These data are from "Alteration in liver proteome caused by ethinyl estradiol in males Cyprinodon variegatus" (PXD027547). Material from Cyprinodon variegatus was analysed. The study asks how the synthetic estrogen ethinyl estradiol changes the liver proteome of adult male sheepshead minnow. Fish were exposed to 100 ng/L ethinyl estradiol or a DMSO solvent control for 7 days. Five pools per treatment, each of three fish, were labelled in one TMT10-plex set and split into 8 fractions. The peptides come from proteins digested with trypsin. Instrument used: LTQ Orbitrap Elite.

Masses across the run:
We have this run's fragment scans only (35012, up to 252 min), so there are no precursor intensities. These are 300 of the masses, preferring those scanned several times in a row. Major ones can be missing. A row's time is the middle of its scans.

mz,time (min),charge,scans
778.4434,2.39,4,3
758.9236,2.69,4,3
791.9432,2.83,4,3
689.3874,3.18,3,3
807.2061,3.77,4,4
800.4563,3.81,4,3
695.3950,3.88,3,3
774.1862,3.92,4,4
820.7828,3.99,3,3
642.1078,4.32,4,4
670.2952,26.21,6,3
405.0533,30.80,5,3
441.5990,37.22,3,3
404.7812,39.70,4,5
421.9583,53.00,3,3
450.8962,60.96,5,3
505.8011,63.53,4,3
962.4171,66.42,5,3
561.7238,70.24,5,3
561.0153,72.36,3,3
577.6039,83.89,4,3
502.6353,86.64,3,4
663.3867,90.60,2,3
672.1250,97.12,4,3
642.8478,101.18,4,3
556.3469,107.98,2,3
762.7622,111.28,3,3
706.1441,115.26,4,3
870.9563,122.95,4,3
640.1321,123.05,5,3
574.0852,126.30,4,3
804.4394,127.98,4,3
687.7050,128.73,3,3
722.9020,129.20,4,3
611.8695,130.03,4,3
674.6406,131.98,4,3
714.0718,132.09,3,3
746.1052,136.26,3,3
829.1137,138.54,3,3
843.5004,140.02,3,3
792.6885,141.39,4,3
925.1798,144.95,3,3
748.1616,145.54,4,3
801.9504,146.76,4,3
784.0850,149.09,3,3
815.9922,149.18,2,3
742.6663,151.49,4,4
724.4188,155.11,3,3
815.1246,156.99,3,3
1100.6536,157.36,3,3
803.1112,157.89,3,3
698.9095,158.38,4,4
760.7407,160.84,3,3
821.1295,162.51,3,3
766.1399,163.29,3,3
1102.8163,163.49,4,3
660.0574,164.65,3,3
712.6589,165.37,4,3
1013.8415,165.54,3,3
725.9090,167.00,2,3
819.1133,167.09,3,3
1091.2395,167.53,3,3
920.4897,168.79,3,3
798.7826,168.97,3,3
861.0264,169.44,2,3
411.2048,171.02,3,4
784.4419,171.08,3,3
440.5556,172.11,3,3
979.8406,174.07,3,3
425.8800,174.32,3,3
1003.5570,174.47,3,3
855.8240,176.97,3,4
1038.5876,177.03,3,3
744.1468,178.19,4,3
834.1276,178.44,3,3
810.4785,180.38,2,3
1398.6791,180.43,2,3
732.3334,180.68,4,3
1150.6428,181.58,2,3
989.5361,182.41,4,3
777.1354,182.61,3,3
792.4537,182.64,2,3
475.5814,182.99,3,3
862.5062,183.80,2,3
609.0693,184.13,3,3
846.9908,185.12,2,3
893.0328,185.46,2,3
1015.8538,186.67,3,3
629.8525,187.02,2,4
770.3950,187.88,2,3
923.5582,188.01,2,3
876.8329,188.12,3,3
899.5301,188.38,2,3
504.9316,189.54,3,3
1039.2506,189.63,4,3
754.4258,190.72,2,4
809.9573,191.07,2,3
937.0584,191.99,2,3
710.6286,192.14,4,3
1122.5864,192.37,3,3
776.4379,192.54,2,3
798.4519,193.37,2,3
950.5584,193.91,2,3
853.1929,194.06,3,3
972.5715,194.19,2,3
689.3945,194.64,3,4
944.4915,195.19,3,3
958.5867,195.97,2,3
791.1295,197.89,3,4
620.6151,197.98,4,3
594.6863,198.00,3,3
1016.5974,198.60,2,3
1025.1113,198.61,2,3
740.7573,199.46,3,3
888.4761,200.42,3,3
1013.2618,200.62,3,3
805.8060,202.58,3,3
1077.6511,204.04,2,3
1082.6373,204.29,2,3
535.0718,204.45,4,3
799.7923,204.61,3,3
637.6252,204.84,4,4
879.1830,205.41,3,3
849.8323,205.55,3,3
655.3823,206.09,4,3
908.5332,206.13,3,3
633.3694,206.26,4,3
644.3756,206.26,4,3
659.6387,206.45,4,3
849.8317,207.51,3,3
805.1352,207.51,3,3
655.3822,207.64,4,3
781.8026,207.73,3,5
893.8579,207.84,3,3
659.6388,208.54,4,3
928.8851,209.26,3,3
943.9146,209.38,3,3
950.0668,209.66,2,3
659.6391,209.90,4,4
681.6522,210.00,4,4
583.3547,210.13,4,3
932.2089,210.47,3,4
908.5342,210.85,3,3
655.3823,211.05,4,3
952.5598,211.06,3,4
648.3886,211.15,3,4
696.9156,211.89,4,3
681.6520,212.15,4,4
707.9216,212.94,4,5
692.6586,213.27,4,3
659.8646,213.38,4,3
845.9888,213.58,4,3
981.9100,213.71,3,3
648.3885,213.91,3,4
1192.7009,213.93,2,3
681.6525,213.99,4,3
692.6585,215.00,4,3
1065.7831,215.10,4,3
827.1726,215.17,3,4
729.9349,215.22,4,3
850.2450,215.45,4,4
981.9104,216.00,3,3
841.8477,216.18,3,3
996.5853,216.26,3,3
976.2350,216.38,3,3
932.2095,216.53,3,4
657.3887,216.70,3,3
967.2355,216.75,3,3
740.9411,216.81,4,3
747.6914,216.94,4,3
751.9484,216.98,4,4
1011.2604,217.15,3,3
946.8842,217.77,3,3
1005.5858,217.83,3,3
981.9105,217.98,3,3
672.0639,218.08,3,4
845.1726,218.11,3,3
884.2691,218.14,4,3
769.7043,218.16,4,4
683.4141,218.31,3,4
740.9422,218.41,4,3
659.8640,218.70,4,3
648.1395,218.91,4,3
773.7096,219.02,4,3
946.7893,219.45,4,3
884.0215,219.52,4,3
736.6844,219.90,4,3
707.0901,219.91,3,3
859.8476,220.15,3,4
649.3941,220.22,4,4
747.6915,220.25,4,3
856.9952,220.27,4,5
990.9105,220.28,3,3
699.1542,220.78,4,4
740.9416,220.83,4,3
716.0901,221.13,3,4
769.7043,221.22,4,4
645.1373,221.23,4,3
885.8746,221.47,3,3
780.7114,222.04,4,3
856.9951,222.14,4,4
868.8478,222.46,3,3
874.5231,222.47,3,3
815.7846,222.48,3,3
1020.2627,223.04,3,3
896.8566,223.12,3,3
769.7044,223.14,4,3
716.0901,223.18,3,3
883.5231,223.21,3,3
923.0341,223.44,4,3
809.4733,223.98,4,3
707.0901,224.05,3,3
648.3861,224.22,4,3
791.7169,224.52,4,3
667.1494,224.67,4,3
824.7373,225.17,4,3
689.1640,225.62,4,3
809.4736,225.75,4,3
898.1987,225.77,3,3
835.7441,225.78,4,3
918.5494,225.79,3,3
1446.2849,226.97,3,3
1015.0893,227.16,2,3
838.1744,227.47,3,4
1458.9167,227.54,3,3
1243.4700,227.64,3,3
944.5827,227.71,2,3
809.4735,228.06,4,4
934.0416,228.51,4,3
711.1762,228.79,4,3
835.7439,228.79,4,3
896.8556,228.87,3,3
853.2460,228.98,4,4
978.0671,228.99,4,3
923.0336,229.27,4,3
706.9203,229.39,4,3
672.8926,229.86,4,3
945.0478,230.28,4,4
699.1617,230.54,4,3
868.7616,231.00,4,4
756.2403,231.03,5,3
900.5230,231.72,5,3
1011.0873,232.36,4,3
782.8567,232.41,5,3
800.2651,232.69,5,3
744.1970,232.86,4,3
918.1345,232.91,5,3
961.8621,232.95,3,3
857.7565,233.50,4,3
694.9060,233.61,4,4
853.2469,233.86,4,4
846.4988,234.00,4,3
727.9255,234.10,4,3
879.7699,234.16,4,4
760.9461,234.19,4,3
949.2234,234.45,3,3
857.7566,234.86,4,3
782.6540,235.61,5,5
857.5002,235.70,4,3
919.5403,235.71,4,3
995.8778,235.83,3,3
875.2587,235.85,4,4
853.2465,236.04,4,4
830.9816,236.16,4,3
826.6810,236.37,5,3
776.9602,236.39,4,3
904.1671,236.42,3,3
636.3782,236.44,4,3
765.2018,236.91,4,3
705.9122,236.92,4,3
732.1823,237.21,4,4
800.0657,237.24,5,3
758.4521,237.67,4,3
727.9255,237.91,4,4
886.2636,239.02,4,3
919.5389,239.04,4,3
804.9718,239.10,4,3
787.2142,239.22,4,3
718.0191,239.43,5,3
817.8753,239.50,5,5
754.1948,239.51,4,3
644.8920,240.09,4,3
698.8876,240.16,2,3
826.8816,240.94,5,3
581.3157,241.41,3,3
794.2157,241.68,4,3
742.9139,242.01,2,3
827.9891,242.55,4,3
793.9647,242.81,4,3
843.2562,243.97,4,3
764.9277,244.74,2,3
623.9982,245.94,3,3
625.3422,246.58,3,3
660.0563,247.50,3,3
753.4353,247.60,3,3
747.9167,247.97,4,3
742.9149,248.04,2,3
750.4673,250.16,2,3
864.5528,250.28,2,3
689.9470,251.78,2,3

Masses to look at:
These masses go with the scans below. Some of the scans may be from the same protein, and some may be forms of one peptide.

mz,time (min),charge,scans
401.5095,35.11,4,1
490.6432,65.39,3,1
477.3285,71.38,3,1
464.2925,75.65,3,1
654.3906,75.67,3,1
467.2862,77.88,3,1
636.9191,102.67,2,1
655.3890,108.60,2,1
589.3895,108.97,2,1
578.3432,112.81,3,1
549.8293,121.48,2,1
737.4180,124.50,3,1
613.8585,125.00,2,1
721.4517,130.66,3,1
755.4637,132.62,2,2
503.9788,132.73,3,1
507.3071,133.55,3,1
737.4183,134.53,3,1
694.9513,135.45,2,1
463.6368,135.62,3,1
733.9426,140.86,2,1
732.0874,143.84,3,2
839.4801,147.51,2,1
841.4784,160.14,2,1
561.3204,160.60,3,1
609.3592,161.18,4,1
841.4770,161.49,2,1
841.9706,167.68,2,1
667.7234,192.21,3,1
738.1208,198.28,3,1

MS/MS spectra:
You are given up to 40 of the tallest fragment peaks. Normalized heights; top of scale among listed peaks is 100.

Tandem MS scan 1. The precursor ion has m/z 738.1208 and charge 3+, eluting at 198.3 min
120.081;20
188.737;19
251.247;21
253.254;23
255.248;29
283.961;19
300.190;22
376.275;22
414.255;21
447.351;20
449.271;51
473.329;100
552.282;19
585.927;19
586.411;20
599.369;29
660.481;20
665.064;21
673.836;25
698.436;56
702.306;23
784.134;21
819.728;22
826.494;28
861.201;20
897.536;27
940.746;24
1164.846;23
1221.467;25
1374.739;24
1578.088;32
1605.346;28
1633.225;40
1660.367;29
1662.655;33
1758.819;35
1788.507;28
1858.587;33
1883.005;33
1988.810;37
Proposed sequence: (+229.16)-AQLGVQAFADALLVIPK(+229.16)
Assignment confidence: good
Also possible: none found
Fragment ions: 473.329 y2 | 698.436 b5 | 599.369 b4 | 826.494 b6 | 897.536 b7 | 376.275 y1 | 120.081 imm(F) | 586.411 y3

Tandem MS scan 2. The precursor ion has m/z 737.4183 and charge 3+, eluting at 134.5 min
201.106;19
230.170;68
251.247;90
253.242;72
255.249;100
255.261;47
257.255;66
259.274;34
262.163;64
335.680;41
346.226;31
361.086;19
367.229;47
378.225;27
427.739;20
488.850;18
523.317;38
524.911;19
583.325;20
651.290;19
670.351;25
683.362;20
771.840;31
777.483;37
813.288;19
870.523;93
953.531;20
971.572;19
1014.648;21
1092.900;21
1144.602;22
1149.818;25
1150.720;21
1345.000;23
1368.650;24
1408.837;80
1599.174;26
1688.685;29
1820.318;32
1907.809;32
Proposed sequence: (+229.16)-HVGM(+15.99)IAGGTGITPMLQLIR
Assignment confidence: good
Also possible: none found
Fragment ions: 870.523 y7 | 230.170 tag ion | 262.163 b3++ | 367.229 b1 | 335.680 b4++ | 523.317 b3 | 670.351 b4 | 583.325 internal PMLQL | 427.739 b6++ | 971.572 y8

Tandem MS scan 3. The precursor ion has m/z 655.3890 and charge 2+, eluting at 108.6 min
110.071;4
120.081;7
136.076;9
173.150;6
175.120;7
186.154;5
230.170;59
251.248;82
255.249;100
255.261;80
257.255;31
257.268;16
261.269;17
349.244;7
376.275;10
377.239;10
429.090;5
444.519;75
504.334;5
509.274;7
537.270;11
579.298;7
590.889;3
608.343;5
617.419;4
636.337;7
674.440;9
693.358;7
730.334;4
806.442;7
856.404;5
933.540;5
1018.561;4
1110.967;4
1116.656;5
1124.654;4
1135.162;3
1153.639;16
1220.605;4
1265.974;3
Proposed sequence: (+229.16)-FC(+57.02)VGLQK(+229.16)
Assignment confidence: firm
Also possible: none found
Fragment ions: 230.170 tag ion | 537.270 b2 | 376.275 y1 | 377.239 b1 | 674.440 y4 | 806.442 b5 | 509.274 a2 | 120.081 imm(F) | 693.358 b4 | 349.244 a1 | 636.337 b3 | 504.334 y2 | 933.540 y6 | 608.343 a3 | 617.419 y3

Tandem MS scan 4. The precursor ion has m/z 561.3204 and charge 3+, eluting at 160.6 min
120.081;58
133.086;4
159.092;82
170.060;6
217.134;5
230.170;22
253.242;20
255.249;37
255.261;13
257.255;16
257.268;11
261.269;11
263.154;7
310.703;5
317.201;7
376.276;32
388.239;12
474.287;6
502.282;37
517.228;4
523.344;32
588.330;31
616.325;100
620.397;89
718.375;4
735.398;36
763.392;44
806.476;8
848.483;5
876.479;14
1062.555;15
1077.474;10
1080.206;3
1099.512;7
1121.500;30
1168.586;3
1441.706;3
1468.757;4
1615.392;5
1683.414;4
Proposed sequence: (+229.16)-SANNFLWPFK(+229.16)
Assignment confidence: firm
Also possible: none found
Fragment ions: 616.325 b4 | 620.397 y3 | 159.092 imm(W) | 120.081 imm(F) | 763.392 b5 | 502.282 b3 | 735.398 a5 | 523.344 y2 | 376.276 y1 | 588.330 a4 | 230.170 tag ion | 1062.555 b7 | 876.479 b6 | 388.239 b2 | 806.476 y4 | 317.201 b1 | 474.287 a3 | 310.703 y3++ | 848.483 a6

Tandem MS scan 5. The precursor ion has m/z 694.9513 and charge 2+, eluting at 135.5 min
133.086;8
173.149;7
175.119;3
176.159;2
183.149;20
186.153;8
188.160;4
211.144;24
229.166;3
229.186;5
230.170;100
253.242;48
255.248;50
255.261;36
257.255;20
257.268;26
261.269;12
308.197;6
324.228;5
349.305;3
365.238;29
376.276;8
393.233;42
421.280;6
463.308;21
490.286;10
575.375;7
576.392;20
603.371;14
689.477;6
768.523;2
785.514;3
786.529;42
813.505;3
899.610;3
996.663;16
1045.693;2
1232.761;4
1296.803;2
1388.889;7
Proposed sequence: (+229.16)-YPLPLISK(+229.16)
Assignment confidence: firm
Also possible: none found
Fragment ions: 230.170 tag ion | 786.529 y5 | 393.233 b1 | 365.238 a1 | 463.308 y2 | 576.392 y3 | 996.663 y7 | 603.371 b3 | 490.286 b2 | 376.276 y1 | 1388.889 precursor | 575.375 a3 | 689.477 y4 | 421.280 internal PLPL | 308.197 internal PLP | 324.228 internal LPL | 785.514 a5 | 813.505 b5 | 899.610 y6 | 768.523 y5-H2O

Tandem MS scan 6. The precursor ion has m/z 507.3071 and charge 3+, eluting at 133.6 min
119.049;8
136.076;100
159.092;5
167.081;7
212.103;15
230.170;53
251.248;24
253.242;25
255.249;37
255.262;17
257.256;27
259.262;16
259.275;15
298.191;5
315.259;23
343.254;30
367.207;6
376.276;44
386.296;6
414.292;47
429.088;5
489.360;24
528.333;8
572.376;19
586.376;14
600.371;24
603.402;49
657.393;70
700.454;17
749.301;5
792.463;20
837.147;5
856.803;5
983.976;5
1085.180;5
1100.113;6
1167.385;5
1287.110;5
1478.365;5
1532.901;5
Proposed sequence: (+229.16)-IAWGYPNLK(+229.16)
Assignment confidence: firm
Also possible: none found
Fragment ions: 136.076 imm(Y) | 657.393 b4 | 230.170 tag ion | 603.402 y3 | 414.292 b2 | 376.276 y1 | 343.254 b1 | 600.371 b3 | 489.360 y2 | 315.259 a1 | 572.376 a3 | 700.454 y4 | 212.103 internal PN | 586.376 y3-NH3 | 386.296 a2 | 159.092 imm(W)

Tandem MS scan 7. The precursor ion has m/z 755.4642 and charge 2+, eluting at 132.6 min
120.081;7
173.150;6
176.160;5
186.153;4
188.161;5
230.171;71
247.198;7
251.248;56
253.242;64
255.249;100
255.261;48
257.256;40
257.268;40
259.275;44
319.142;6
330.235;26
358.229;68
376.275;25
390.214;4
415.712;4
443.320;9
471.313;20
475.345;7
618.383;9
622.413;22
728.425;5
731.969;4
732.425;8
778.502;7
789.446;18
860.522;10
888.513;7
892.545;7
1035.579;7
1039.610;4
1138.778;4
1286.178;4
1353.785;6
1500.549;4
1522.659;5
Proposed sequence: (+229.16)-QIFNGVFVK(+229.16)
Assignment confidence: firm
Also possible: none found
Fragment ions: 230.171 tag ion | 358.229 b1 | 330.235 a1 | 376.275 y1 | 622.413 y3 | 471.313 b2 | 789.446 b5 | 860.522 a6 | 618.383 b3 | 443.320 a2 | 732.425 b4 | 120.081 imm(F) | 1035.579 b7 | 892.545 y6 | 888.513 b6 | 475.345 y2 | 778.502 y5 | 319.142 internal FNG | 1039.610 y7

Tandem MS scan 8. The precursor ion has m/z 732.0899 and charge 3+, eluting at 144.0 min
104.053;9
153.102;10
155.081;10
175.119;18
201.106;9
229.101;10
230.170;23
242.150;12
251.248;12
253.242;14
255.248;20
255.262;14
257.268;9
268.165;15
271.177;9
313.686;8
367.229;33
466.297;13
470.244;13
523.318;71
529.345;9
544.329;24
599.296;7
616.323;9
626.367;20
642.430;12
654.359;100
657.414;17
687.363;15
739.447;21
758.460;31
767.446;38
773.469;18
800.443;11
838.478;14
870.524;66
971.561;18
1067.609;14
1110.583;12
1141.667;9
Against scan 2, this peptide measures about 15.99 Da lighter. Recurring here: that scan's b1, b3, y7 and y8. Shifted by that mass: that scan's b4 to 654.359.
Proposed sequence: (+229.16)-HVGMIAGGTGITPMLQLIR
Assignment confidence: good
Also possible: none found
Fragment ions: 654.359 b4 | 523.318 b3 | 870.524 y7 | 767.446 b5 | 367.229 b1 | 230.170 tag ion | 739.447 a5 | 626.367 a4 | 175.119 y1 | 971.561 y8 | 773.469 y6 | 838.478 b6 | 466.297 b2 | 470.244 internal PMLQ | 242.150 internal LQ | 642.430 y5 | 1110.583 b10 | 229.101 internal PM | 104.053 imm(M) | 529.345 y4 | 201.106 internal PM-CO | 271.177 y2-NH3 | 1141.667 y10

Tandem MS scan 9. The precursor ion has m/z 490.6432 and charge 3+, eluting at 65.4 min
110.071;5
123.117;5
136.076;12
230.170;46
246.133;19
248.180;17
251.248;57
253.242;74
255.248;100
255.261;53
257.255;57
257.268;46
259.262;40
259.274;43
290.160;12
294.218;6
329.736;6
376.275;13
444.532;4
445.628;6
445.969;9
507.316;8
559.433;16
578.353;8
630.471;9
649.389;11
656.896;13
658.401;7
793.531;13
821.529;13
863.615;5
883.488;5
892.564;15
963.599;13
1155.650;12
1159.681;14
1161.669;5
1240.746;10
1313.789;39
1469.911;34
Proposed sequence: (+229.16)-K(+229.16)AYAAMK(+229.16)
Assignment confidence: firm
Also possible: none found
Fragment ions: 230.170 tag ion | 1469.911 precursor | 559.433 a1 | 892.564 b4 | 963.599 b5 | 821.529 b3 | 376.275 y1 | 793.531 a3 | 136.076 imm(Y) | 649.389 y4 | 630.471 a2 | 578.353 y3 | 507.316 y2 | 329.736 b2++ | 294.218 b1++ | 883.488 y6

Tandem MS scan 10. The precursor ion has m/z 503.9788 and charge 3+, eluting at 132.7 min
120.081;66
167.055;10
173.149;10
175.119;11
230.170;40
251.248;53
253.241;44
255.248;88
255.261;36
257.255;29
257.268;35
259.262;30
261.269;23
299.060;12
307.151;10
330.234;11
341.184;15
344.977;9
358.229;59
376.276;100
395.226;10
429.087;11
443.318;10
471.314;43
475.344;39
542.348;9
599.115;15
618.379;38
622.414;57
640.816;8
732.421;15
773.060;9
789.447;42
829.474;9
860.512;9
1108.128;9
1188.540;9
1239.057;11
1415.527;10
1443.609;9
The same neutral mass as scan 7, at another charge and at about the same time. Shared peaks include scan 7's b1, b2, b3, b4, b5, y1, y2 and y3.
Proposed sequence: (+229.16)-QIFNGVFVK(+229.16)
Assignment confidence: firm
Also possible: none found
Fragment ions: 376.276 y1 | 120.081 imm(F) | 358.229 b1 | 622.414 y3 | 471.314 b2 | 789.447 b5 | 230.170 tag ion | 475.344 y2 | 618.379 b3 | 732.421 b4 | 330.234 a1 | 443.318 a2

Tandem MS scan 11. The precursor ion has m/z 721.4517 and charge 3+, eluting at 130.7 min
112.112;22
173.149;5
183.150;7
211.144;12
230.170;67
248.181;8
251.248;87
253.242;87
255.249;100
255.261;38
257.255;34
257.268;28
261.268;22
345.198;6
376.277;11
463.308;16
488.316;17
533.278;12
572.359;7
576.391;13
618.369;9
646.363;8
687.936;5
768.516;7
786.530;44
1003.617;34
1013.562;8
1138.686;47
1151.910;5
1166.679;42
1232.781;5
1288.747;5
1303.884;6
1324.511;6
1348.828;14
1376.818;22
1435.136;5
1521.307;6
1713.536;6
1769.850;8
Compared with scan 5, the neutral mass is about 773.45 Da heavier. Shared peaks include that scan's y1, y2, y3 and y5. Moved by the same mass: that scan's b1 to 1166.679 (b6 here), b3 to 1376.818 (b8 here).
Proposed sequence: (+229.16)-DSTIK(+229.16)YPLPLISK(+229.16)
Assignment confidence: firm
Also possible: none found
Fragment ions: 230.170 tag ion | 1138.686 a6 | 786.530 y5 | 1166.679 b6 | 1003.617 b5 | 1376.818 b8 | 463.308 y2 | 1348.828 a8 | 576.391 y3 | 533.278 b3 | 376.277 y1 | 618.369 a4 | 646.363 b4 | 768.516 y5-H2O | 345.198 b1

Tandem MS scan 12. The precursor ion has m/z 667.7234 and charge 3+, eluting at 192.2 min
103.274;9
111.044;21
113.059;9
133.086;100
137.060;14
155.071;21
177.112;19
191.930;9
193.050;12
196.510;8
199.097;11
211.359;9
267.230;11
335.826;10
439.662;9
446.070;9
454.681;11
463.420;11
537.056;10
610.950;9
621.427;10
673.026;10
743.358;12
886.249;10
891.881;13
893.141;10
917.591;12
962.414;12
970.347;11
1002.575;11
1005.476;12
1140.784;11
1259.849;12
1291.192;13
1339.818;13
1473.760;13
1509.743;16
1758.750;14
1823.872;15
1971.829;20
Proposed sequence: unknown

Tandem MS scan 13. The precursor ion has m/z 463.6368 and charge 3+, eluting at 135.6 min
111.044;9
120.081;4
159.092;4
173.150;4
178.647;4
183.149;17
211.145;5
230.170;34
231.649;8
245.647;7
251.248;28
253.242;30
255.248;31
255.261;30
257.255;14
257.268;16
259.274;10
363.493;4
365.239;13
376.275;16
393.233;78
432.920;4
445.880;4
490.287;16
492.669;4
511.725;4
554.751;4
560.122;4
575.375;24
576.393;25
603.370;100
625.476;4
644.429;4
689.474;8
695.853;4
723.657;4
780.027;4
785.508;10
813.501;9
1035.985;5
Same neutral mass as scan 5, in a different charge state and at about the same time. Recurring here: that scan's b1, b2, b3, b5, y1, y3 and y4.
Proposed sequence: (+229.16)-YPLPLISK(+229.16)
Assignment confidence: firm
Also possible: none found
Fragment ions: 603.370 b3 | 393.233 b1 | 230.170 tag ion | 576.393 y3 | 575.375 a3 | 183.149 internal PL-CO | 376.275 y1 | 490.287 b2 | 365.239 a1 | 785.508 a5 | 813.501 b5 | 689.474 y4 | 211.145 internal PL

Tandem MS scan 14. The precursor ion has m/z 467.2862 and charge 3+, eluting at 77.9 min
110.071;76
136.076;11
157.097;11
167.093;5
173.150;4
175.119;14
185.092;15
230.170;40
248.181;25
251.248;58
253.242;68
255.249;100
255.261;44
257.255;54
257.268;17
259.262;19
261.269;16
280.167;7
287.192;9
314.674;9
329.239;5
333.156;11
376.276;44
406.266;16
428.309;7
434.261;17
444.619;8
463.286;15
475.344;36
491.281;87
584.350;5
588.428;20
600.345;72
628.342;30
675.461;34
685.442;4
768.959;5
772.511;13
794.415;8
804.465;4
Proposed sequence: (+229.16)-GFGHPSLVK(+229.16)
Assignment confidence: firm
Also possible: none found
Fragment ions: 491.281 b3 | 110.071 imm(H) | 600.345 a4 | 376.276 y1 | 230.170 tag ion | 475.344 y2 | 675.461 y4 | 628.342 b4 | 588.428 y3 | 434.261 b2 | 406.266 a2 | 463.286 a3 | 772.511 y5 | 314.674 b4++ | 287.192 b1 | 794.415 b6-H2O

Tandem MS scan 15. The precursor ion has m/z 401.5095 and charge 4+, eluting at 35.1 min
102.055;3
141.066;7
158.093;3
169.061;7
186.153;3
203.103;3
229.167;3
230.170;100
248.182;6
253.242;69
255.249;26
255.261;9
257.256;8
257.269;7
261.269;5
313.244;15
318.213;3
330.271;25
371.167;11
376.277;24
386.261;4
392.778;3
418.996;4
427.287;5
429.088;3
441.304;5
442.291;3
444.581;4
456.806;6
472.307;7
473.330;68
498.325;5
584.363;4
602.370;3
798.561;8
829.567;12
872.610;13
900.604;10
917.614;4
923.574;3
Proposed sequence: ANK(+229.16)K(+229.16)TEPK(+229.16)
Assignment confidence: firm
Also possible: none found
Fragment ions: 230.170 tag ion | 473.330 y2 | 376.277 y1 | 872.610 a4 | 829.567 internal NK(+229.16)K(+229.16) | 900.604 b4 | 169.061 b2-NH3 | 584.363 y3-H2O | 158.093 a2 | 102.055 imm(E) | 442.291 b4-NH3++ | 602.370 y3

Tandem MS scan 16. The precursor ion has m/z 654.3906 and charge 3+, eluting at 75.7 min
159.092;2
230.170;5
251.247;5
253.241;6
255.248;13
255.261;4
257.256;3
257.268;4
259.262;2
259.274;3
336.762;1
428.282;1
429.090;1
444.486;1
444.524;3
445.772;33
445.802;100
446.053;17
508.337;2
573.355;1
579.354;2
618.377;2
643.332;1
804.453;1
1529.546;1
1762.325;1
Proposed sequence: (+229.16)-K(+229.16)LTGGQNWQNK(+229.16)
Assignment confidence: tentative
Also possible: none found
Fragment ions: 230.170 tag ion | 579.354 b7++ | 618.377 y3 | 159.092 imm(W) | 804.453 y4

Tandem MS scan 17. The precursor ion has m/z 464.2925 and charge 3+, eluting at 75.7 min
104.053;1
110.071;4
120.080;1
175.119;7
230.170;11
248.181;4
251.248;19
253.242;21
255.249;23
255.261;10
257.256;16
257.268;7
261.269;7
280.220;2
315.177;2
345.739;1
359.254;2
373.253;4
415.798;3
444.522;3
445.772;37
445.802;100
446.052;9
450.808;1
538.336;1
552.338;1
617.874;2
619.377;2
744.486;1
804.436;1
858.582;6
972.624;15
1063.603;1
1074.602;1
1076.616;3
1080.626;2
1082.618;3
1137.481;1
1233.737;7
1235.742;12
Proposed sequence: (+229.16)-K(+229.16)ASINMLR
Assignment confidence: good
Also possible: none found
Fragment ions: 972.624 b5 | 230.170 tag ion | 175.119 y1 | 858.582 b4 | 373.253 b3++ | 315.177 y5-NH3++ | 804.436 y7 | 104.053 imm(M) | 552.338 b6++

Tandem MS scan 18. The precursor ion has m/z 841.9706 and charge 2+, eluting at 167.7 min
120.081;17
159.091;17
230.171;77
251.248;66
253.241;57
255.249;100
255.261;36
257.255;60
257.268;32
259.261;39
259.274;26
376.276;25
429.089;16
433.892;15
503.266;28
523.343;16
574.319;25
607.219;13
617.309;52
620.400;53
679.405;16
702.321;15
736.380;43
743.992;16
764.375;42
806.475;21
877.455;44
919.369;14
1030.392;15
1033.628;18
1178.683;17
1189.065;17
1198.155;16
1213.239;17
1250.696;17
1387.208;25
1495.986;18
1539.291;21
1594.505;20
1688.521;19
Compared with scan 4, the neutral mass is about 0.99 Da heavier. Shared peaks include that scan's y1, y2, y3 and y4. Moved by the same mass: that scan's b3 to 503.266, b4 to 617.309, b5 to 764.375, b6 to 877.455.
Proposed sequence: (+229.16)-SAN(+0.98)NFLWPFK(+229.16)
Assignment confidence: good
Also possible: none found
Fragment ions: 230.171 tag ion | 620.400 y3 | 617.309 b4 | 877.455 b6 | 736.380 a5 | 764.375 b5 | 503.266 b3 | 376.276 y1 | 806.475 y4 | 159.091 imm(W) | 120.081 imm(F) | 523.343 y2

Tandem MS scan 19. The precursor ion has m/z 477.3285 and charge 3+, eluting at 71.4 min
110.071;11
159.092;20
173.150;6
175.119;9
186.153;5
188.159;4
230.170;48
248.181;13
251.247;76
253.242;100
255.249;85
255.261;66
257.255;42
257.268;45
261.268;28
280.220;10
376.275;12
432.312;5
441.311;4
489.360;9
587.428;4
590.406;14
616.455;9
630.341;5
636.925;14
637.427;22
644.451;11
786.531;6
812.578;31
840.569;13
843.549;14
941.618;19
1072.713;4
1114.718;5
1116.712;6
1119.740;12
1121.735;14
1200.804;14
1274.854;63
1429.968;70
Proposed sequence: (+229.16)-K(+229.16)GPVTLK(+229.16)
Assignment confidence: good
Also possible: none found
Fragment ions: 1429.968 precursor | 230.170 tag ion | 812.578 a4 | 941.618 b5 | 843.549 y6 | 590.406 y3 | 840.569 b4 | 376.275 y1 | 644.451 b2 | 489.360 y2 | 616.455 a2 | 786.531 y5 | 587.428 b1

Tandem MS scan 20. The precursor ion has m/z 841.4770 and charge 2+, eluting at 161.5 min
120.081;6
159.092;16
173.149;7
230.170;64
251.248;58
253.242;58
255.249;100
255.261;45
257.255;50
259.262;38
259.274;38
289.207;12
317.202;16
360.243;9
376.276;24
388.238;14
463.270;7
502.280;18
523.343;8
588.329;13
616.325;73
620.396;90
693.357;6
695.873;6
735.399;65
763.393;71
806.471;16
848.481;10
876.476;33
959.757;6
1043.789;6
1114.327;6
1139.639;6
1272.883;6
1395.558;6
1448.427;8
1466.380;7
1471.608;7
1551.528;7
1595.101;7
The same neutral mass as scan 4, in a different charge state. Shared peaks include that scan's b3, b4, b5, b6, y1, y2, y3 and y4.
Proposed sequence: (+229.16)-SANNFLWPFK(+229.16)
Assignment confidence: firm
Also possible: none found
Fragment ions: 620.396 y3 | 616.325 b4 | 763.393 b5 | 735.399 a5 | 230.170 tag ion | 876.476 b6 | 376.276 y1 | 502.280 b3 | 159.092 imm(W) | 317.202 b1 | 806.471 y4 | 388.238 b2 | 588.329 a4 | 289.207 a1 | 848.481 a6 | 360.243 a2 | 523.343 y2 | 120.081 imm(F)

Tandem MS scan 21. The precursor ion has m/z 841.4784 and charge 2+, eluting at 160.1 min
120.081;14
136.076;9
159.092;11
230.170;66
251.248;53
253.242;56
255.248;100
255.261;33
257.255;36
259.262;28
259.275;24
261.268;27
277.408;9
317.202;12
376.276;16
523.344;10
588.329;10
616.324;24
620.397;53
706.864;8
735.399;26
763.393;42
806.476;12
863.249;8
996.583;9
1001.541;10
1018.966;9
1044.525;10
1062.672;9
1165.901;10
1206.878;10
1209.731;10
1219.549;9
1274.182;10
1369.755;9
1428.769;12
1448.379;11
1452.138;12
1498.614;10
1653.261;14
The same precursor as scan 20. Shared peaks include scan 20's b1, b4, b5, y1, y2, y3 and y4.
Proposed sequence: (+229.16)-SANNFLWPFK(+229.16)
Assignment confidence: firm
Also possible: none found
Fragment ions: 230.170 tag ion | 620.397 y3 | 763.393 b5 | 735.399 a5 | 616.324 b4 | 376.276 y1 | 120.081 imm(F) | 317.202 b1 | 806.476 y4 | 159.092 imm(W) | 588.329 a4 | 523.344 y2

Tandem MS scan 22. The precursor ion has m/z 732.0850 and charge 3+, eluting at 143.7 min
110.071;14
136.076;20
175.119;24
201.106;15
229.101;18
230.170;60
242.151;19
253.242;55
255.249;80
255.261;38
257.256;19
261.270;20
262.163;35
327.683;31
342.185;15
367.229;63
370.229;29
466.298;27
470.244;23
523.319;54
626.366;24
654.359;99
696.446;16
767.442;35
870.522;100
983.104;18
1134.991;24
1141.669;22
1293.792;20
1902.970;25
Same precursor as scan 8 and at about the same time. The peaks in common include that scan's b1, b2, b3, b4, b5, y1, y7 and y10.
Proposed sequence: (+229.16)-HVGMIAGGTGITPMLQLIR
Assignment confidence: good
Also possible: none found
Fragment ions: 870.522 y7 | 654.359 b4 | 367.229 b1 | 230.170 tag ion | 523.319 b3 | 262.163 b3++ | 767.442 b5 | 327.683 b4++ | 466.298 b2 | 175.119 y1 | 626.366 a4 | 470.244 internal PMLQ | 1141.669 y10 | 242.151 internal LQ | 229.101 internal PM | 342.185 internal PML | 201.106 internal PM-CO | 110.071 imm(H)

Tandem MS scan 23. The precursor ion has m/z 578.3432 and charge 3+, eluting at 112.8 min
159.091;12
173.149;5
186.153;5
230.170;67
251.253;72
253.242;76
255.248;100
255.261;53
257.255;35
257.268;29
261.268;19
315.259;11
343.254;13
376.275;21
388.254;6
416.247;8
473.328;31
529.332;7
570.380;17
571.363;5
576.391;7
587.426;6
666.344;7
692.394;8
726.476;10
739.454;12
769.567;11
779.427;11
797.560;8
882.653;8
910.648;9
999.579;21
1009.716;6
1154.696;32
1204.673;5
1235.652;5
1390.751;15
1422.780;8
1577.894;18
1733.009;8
Proposed sequence: (+229.16)-IWYSLDRPPK(+229.16)
Assignment confidence: firm
Also possible: none found
Fragment ions: 230.170 tag ion | 473.328 y2 | 376.275 y1 | 570.380 y3 | 343.254 b1 | 159.091 imm(W) | 315.259 a1 | 779.427 b4 | 726.476 y4 | 692.394 b3 | 1733.009 precursor | 529.332 b2

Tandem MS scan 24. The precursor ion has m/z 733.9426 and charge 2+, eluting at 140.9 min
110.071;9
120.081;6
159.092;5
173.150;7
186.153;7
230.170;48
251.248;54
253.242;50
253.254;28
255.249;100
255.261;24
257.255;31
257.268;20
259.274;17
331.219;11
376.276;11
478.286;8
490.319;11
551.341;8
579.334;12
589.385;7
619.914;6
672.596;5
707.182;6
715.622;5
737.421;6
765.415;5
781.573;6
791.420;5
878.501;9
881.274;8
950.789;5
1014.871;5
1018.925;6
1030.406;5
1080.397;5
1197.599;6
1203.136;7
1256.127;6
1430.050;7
Proposed sequence: (+229.16)-TFTWLVNK(+229.16)
Assignment confidence: firm
Also possible: none found
Fragment ions: 230.170 tag ion | 579.334 b3 | 490.319 y2 | 376.276 y1 | 331.219 b1 | 878.501 b5 | 551.341 a3 | 478.286 b2 | 589.385 y3 | 120.081 imm(F) | 737.421 a4 | 159.092 imm(W) | 765.415 b4

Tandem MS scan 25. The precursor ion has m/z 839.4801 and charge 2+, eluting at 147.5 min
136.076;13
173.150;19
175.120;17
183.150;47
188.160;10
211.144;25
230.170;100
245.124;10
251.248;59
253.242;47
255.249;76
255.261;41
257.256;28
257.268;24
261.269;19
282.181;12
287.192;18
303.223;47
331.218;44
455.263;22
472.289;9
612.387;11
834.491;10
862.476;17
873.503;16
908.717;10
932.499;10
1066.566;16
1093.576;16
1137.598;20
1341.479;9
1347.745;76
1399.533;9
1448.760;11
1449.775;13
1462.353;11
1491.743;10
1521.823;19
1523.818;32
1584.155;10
Proposed sequence: (+229.16)-TPLAGFGYGLPISR
Assignment confidence: firm
Also possible: none found
Fragment ions: 230.170 tag ion | 1347.745 y13 | 303.223 a1 | 331.218 b1 | 455.263 y4-NH3 | 1137.598 y11 | 175.120 y1 | 862.476 y8 | 873.503 b7 | 1066.566 y10 | 1093.576 b9 | 136.076 imm(Y) | 282.181 internal PLA | 612.387 b4 | 245.124 y2-NH3 | 472.289 y4

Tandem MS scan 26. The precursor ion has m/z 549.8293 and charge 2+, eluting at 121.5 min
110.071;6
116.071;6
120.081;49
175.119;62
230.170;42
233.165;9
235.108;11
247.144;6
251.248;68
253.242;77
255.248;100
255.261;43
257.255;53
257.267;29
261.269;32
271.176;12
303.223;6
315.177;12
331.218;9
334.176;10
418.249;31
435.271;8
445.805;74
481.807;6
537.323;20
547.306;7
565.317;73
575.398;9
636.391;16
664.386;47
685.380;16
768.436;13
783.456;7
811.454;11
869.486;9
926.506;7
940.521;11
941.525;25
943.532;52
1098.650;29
Proposed sequence: (+229.16)-TSFVFLR
Assignment confidence: firm
Also possible: none found
Fragment ions: 565.317 b3 | 175.119 y1 | 120.081 imm(F) | 664.386 b4 | 230.170 tag ion | 418.249 b2 | 1098.650 precursor | 537.323 a3 | 636.391 a4 | 768.436 y6 | 271.176 y2-NH3 | 811.454 b5 | 334.176 internal SFV | 331.218 b1 | 435.271 y3 | 547.306 b3-H2O | 783.456 a5 | 303.223 a1

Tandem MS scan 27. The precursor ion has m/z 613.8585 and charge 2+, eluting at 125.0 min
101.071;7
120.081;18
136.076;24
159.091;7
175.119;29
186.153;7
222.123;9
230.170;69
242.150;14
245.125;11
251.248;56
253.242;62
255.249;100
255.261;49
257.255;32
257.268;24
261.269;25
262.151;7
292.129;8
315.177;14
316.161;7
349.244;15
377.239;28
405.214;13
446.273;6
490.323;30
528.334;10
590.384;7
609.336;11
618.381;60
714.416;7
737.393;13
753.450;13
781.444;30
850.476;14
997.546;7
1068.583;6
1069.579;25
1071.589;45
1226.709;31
Proposed sequence: (+229.16)-FIQYLASR
Assignment confidence: firm
Also possible: none found
Fragment ions: 230.170 tag ion | 618.381 b3 | 1226.709 precursor | 490.323 b2 | 781.444 b4 | 175.119 y1 | 377.239 b1 | 136.076 imm(Y) | 120.081 imm(F) | 349.244 a1 | 850.476 y7 | 315.177 y3-H2O | 737.393 y6 | 753.450 a4 | 405.214 internal IQY | 245.125 y2-NH3 | 609.336 y5 | 590.384 a3 | 316.161 y3-NH3 | 262.151 y2 | 101.071 imm(Q) | 446.273 y4

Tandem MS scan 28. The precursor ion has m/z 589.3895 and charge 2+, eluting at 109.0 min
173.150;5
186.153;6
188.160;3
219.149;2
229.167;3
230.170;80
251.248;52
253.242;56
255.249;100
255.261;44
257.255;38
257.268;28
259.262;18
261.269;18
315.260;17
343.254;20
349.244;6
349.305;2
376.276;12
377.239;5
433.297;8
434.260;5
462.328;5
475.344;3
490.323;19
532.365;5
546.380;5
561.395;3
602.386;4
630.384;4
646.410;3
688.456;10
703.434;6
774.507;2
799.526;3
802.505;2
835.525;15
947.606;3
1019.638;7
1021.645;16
Proposed sequence: (+229.16)-IFVGGVK(+229.16)
Assignment confidence: good
Also possible: none found
Fragment ions: 230.170 tag ion | 343.254 b1 | 490.323 b2 | 315.260 a1 | 835.525 y6 | 376.276 y1 | 688.456 y5 | 703.434 b5 | 532.365 y3 | 462.328 a2 | 646.410 b4 | 475.344 y2 | 561.395 a3 | 802.505 b6 | 774.507 a6

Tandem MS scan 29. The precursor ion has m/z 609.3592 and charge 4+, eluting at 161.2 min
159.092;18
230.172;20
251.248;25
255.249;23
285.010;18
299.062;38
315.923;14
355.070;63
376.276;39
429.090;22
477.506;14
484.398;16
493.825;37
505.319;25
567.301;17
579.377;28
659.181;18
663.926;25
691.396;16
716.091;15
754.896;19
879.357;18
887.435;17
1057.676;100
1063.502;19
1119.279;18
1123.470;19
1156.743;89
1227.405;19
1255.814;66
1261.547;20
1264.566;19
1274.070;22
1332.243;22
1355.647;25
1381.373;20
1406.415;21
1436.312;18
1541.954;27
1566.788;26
Proposed sequence: (+229.16)-K(+229.16)TNLAAVVAAMSQWEK(+229.16)
Assignment confidence: firm
Also possible: none found
Fragment ions: 1057.676 b6 | 1156.743 b7 | 1255.814 b8 | 376.276 y1 | 493.825 b5++ | 663.926 b9++ | 505.319 y2 | 230.172 tag ion | 159.092 imm(W) | 691.396 y3

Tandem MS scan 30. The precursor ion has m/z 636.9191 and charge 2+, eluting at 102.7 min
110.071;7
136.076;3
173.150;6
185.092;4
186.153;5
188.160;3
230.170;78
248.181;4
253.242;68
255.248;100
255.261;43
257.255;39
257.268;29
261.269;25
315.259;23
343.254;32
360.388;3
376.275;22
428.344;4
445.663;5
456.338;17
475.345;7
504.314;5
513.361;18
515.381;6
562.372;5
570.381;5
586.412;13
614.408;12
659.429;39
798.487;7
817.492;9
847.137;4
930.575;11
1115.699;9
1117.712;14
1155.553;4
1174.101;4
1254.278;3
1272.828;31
Proposed sequence: (+229.16)-LLGTPSVK(+229.16)
Assignment confidence: firm
Also possible: none found
Fragment ions: 230.170 tag ion | 659.429 y4 | 343.254 b1 | 1272.828 precursor | 315.259 a1 | 376.275 y1 | 513.361 b3 | 456.338 b2 | 586.412 a4 | 614.408 b4 | 930.575 y7 | 817.492 y6 | 475.345 y2 | 798.487 b6 | 562.372 y3 | 428.344 a2

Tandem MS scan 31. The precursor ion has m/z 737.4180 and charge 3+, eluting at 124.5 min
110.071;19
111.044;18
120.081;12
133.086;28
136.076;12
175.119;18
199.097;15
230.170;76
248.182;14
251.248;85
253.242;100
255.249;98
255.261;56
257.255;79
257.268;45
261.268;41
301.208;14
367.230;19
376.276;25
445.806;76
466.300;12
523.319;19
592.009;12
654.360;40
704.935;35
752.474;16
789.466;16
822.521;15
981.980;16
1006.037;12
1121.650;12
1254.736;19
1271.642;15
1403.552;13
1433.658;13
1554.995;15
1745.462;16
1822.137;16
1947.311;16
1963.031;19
Against scan 8, the neutral mass is about 15.98 Da heavier. The peaks in common include that scan's b1, b2, b3, b4 and y1. Shifted by that mass: scan 8's y6 to 789.466.
Proposed sequence: (+229.16)-HVGMIAGGTGITPM(+15.99)LQLIR
Assignment confidence: good
Also possible: none found
Fragment ions: 230.170 tag ion | 654.360 b4 | 110.071 imm(H) | 367.230 b1 | 523.319 b3 | 175.119 y1 | 789.466 y6 | 822.521 y7-CH4SO | 466.300 b2

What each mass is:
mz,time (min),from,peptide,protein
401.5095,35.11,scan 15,ANK(+229.16)K(+229.16)TEPK(+229.16),NADH-cytochrome b5 reductase (A0A3Q2EK63)
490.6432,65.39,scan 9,(+229.16)-K(+229.16)AYAAMK(+229.16),Large ribosomal subunit protein uL30 (A0A3Q2CRE4)
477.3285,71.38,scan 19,(+229.16)-K(+229.16)GPVTLK(+229.16),NADH-cytochrome b5 reductase (A0A3Q2EK63)
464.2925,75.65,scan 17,(+229.16)-K(+229.16)ASINMLR,Large ribosomal subunit protein uL30 (A0A3Q2CRE4)
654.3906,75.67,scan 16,(+229.16)-K(+229.16)LTGGQNWQNK(+229.16) (uncertain),"Si:ch211-200p22.4 (A0A3Q2CSR4), if the peptide is right"
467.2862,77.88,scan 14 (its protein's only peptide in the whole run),(+229.16)-GFGHPSLVK(+229.16),Kynurenine--oxoglutarate transaminase 3 (A0A3Q2EC41) (rests on one peptide)
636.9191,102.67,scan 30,(+229.16)-LLGTPSVK(+229.16),Protein-serine/threonine kinase (A0A3Q2E9Q5)
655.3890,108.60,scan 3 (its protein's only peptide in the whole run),(+229.16)-FC(+57.02)VGLQK(+229.16),CKM (rests on one peptide)
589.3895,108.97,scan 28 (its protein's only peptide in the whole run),(+229.16)-IFVGGVK(+229.16),RRM domain-containing protein (A0A3Q2DX40) (rests on one peptide)
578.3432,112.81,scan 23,(+229.16)-IWYSLDRPPK(+229.16),NADH-cytochrome b5 reductase (A0A3Q2EK63)
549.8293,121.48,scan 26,(+229.16)-TSFVFLR,Protein-serine/threonine kinase (A0A3Q2E9Q5)
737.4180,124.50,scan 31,(+229.16)-HVGMIAGGTGITPM(+15.99)LQLIR,NADH-cytochrome b5 reductase (A0A3Q2EK63)
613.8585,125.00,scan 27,(+229.16)-FIQYLASR,Si:ch211-200p22.4 (A0A3Q2CSR4)
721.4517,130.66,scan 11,(+229.16)-DSTIK(+229.16)YPLPLISK(+229.16),NADH-cytochrome b5 reductase (A0A3Q2EK63)
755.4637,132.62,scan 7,(+229.16)-QIFNGVFVK(+229.16),Large ribosomal subunit protein uL30 (A0A3Q2CRE4)
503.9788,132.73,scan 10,(+229.16)-QIFNGVFVK(+229.16),Large ribosomal subunit protein uL30 (A0A3Q2CRE4)
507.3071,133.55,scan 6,(+229.16)-IAWGYPNLK(+229.16),Large ribosomal subunit protein uL30 (A0A3Q2CRE4)
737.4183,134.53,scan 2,(+229.16)-HVGM(+15.99)IAGGTGITPMLQLIR,NADH-cytochrome b5 reductase (A0A3Q2EK63)
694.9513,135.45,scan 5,(+229.16)-YPLPLISK(+229.16),NADH-cytochrome b5 reductase (A0A3Q2EK63)
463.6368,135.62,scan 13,(+229.16)-YPLPLISK(+229.16),NADH-cytochrome b5 reductase (A0A3Q2EK63)
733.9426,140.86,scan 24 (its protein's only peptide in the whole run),(+229.16)-TFTWLVNK(+229.16),"Myosin Ic, paralog b (A0A3Q2GJI7) (rests on one peptide)"
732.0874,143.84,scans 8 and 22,(+229.16)-HVGMIAGGTGITPMLQLIR,NADH-cytochrome b5 reductase (A0A3Q2EK63)
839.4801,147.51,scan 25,(+229.16)-TPLAGFGYGLPISR,a variant or close relative of Protein-serine/threonine kinase (A0A3Q2E9Q5)
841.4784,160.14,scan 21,(+229.16)-SANNFLWPFK(+229.16),Large ribosomal subunit protein uL30 (A0A3Q2CRE4)
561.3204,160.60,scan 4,(+229.16)-SANNFLWPFK(+229.16),Large ribosomal subunit protein uL30 (A0A3Q2CRE4)
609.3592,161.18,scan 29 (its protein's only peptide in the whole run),(+229.16)-K(+229.16)TNLAAVVAAMSQWEK(+229.16),Signal recognition particle subunit SRP72 (A0A3Q2G8N8) (rests on one peptide)
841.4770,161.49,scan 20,(+229.16)-SANNFLWPFK(+229.16),Large ribosomal subunit protein uL30 (A0A3Q2CRE4)
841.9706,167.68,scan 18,(+229.16)-SAN(+0.98)NFLWPFK(+229.16),Large ribosomal subunit protein uL30 (A0A3Q2CRE4)
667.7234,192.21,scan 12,no label,-
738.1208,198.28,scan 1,(+229.16)-AQLGVQAFADALLVIPK(+229.16),"Chaperonin containing TCP1, subunit 6A (zeta 1) (A0A3Q2CHU3)"

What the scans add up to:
- Scans 2, 5, 8, 11, 13, 15, 19, 22, 23 and 31: 6 peptides of NADH-cytochrome b5 reductase (A0A3Q2EK63). These scans cover residues 34-53, 164-171, 177-195 and 238-247 of its 304 residues.
- Scans 4, 6, 7, 9, 10, 17, 18, 20 and 21: 5 peptides of Large ribosomal subunit protein uL30 (A0A3Q2CRE4). These scans cover residues 20-26, 113-121, 124-131, 137-145 and 200-209 of its 245 residues.
- Scans 25, 26 and 30: 3 peptides of Protein-serine/threonine kinase (A0A3Q2E9Q5) or of its close relatives.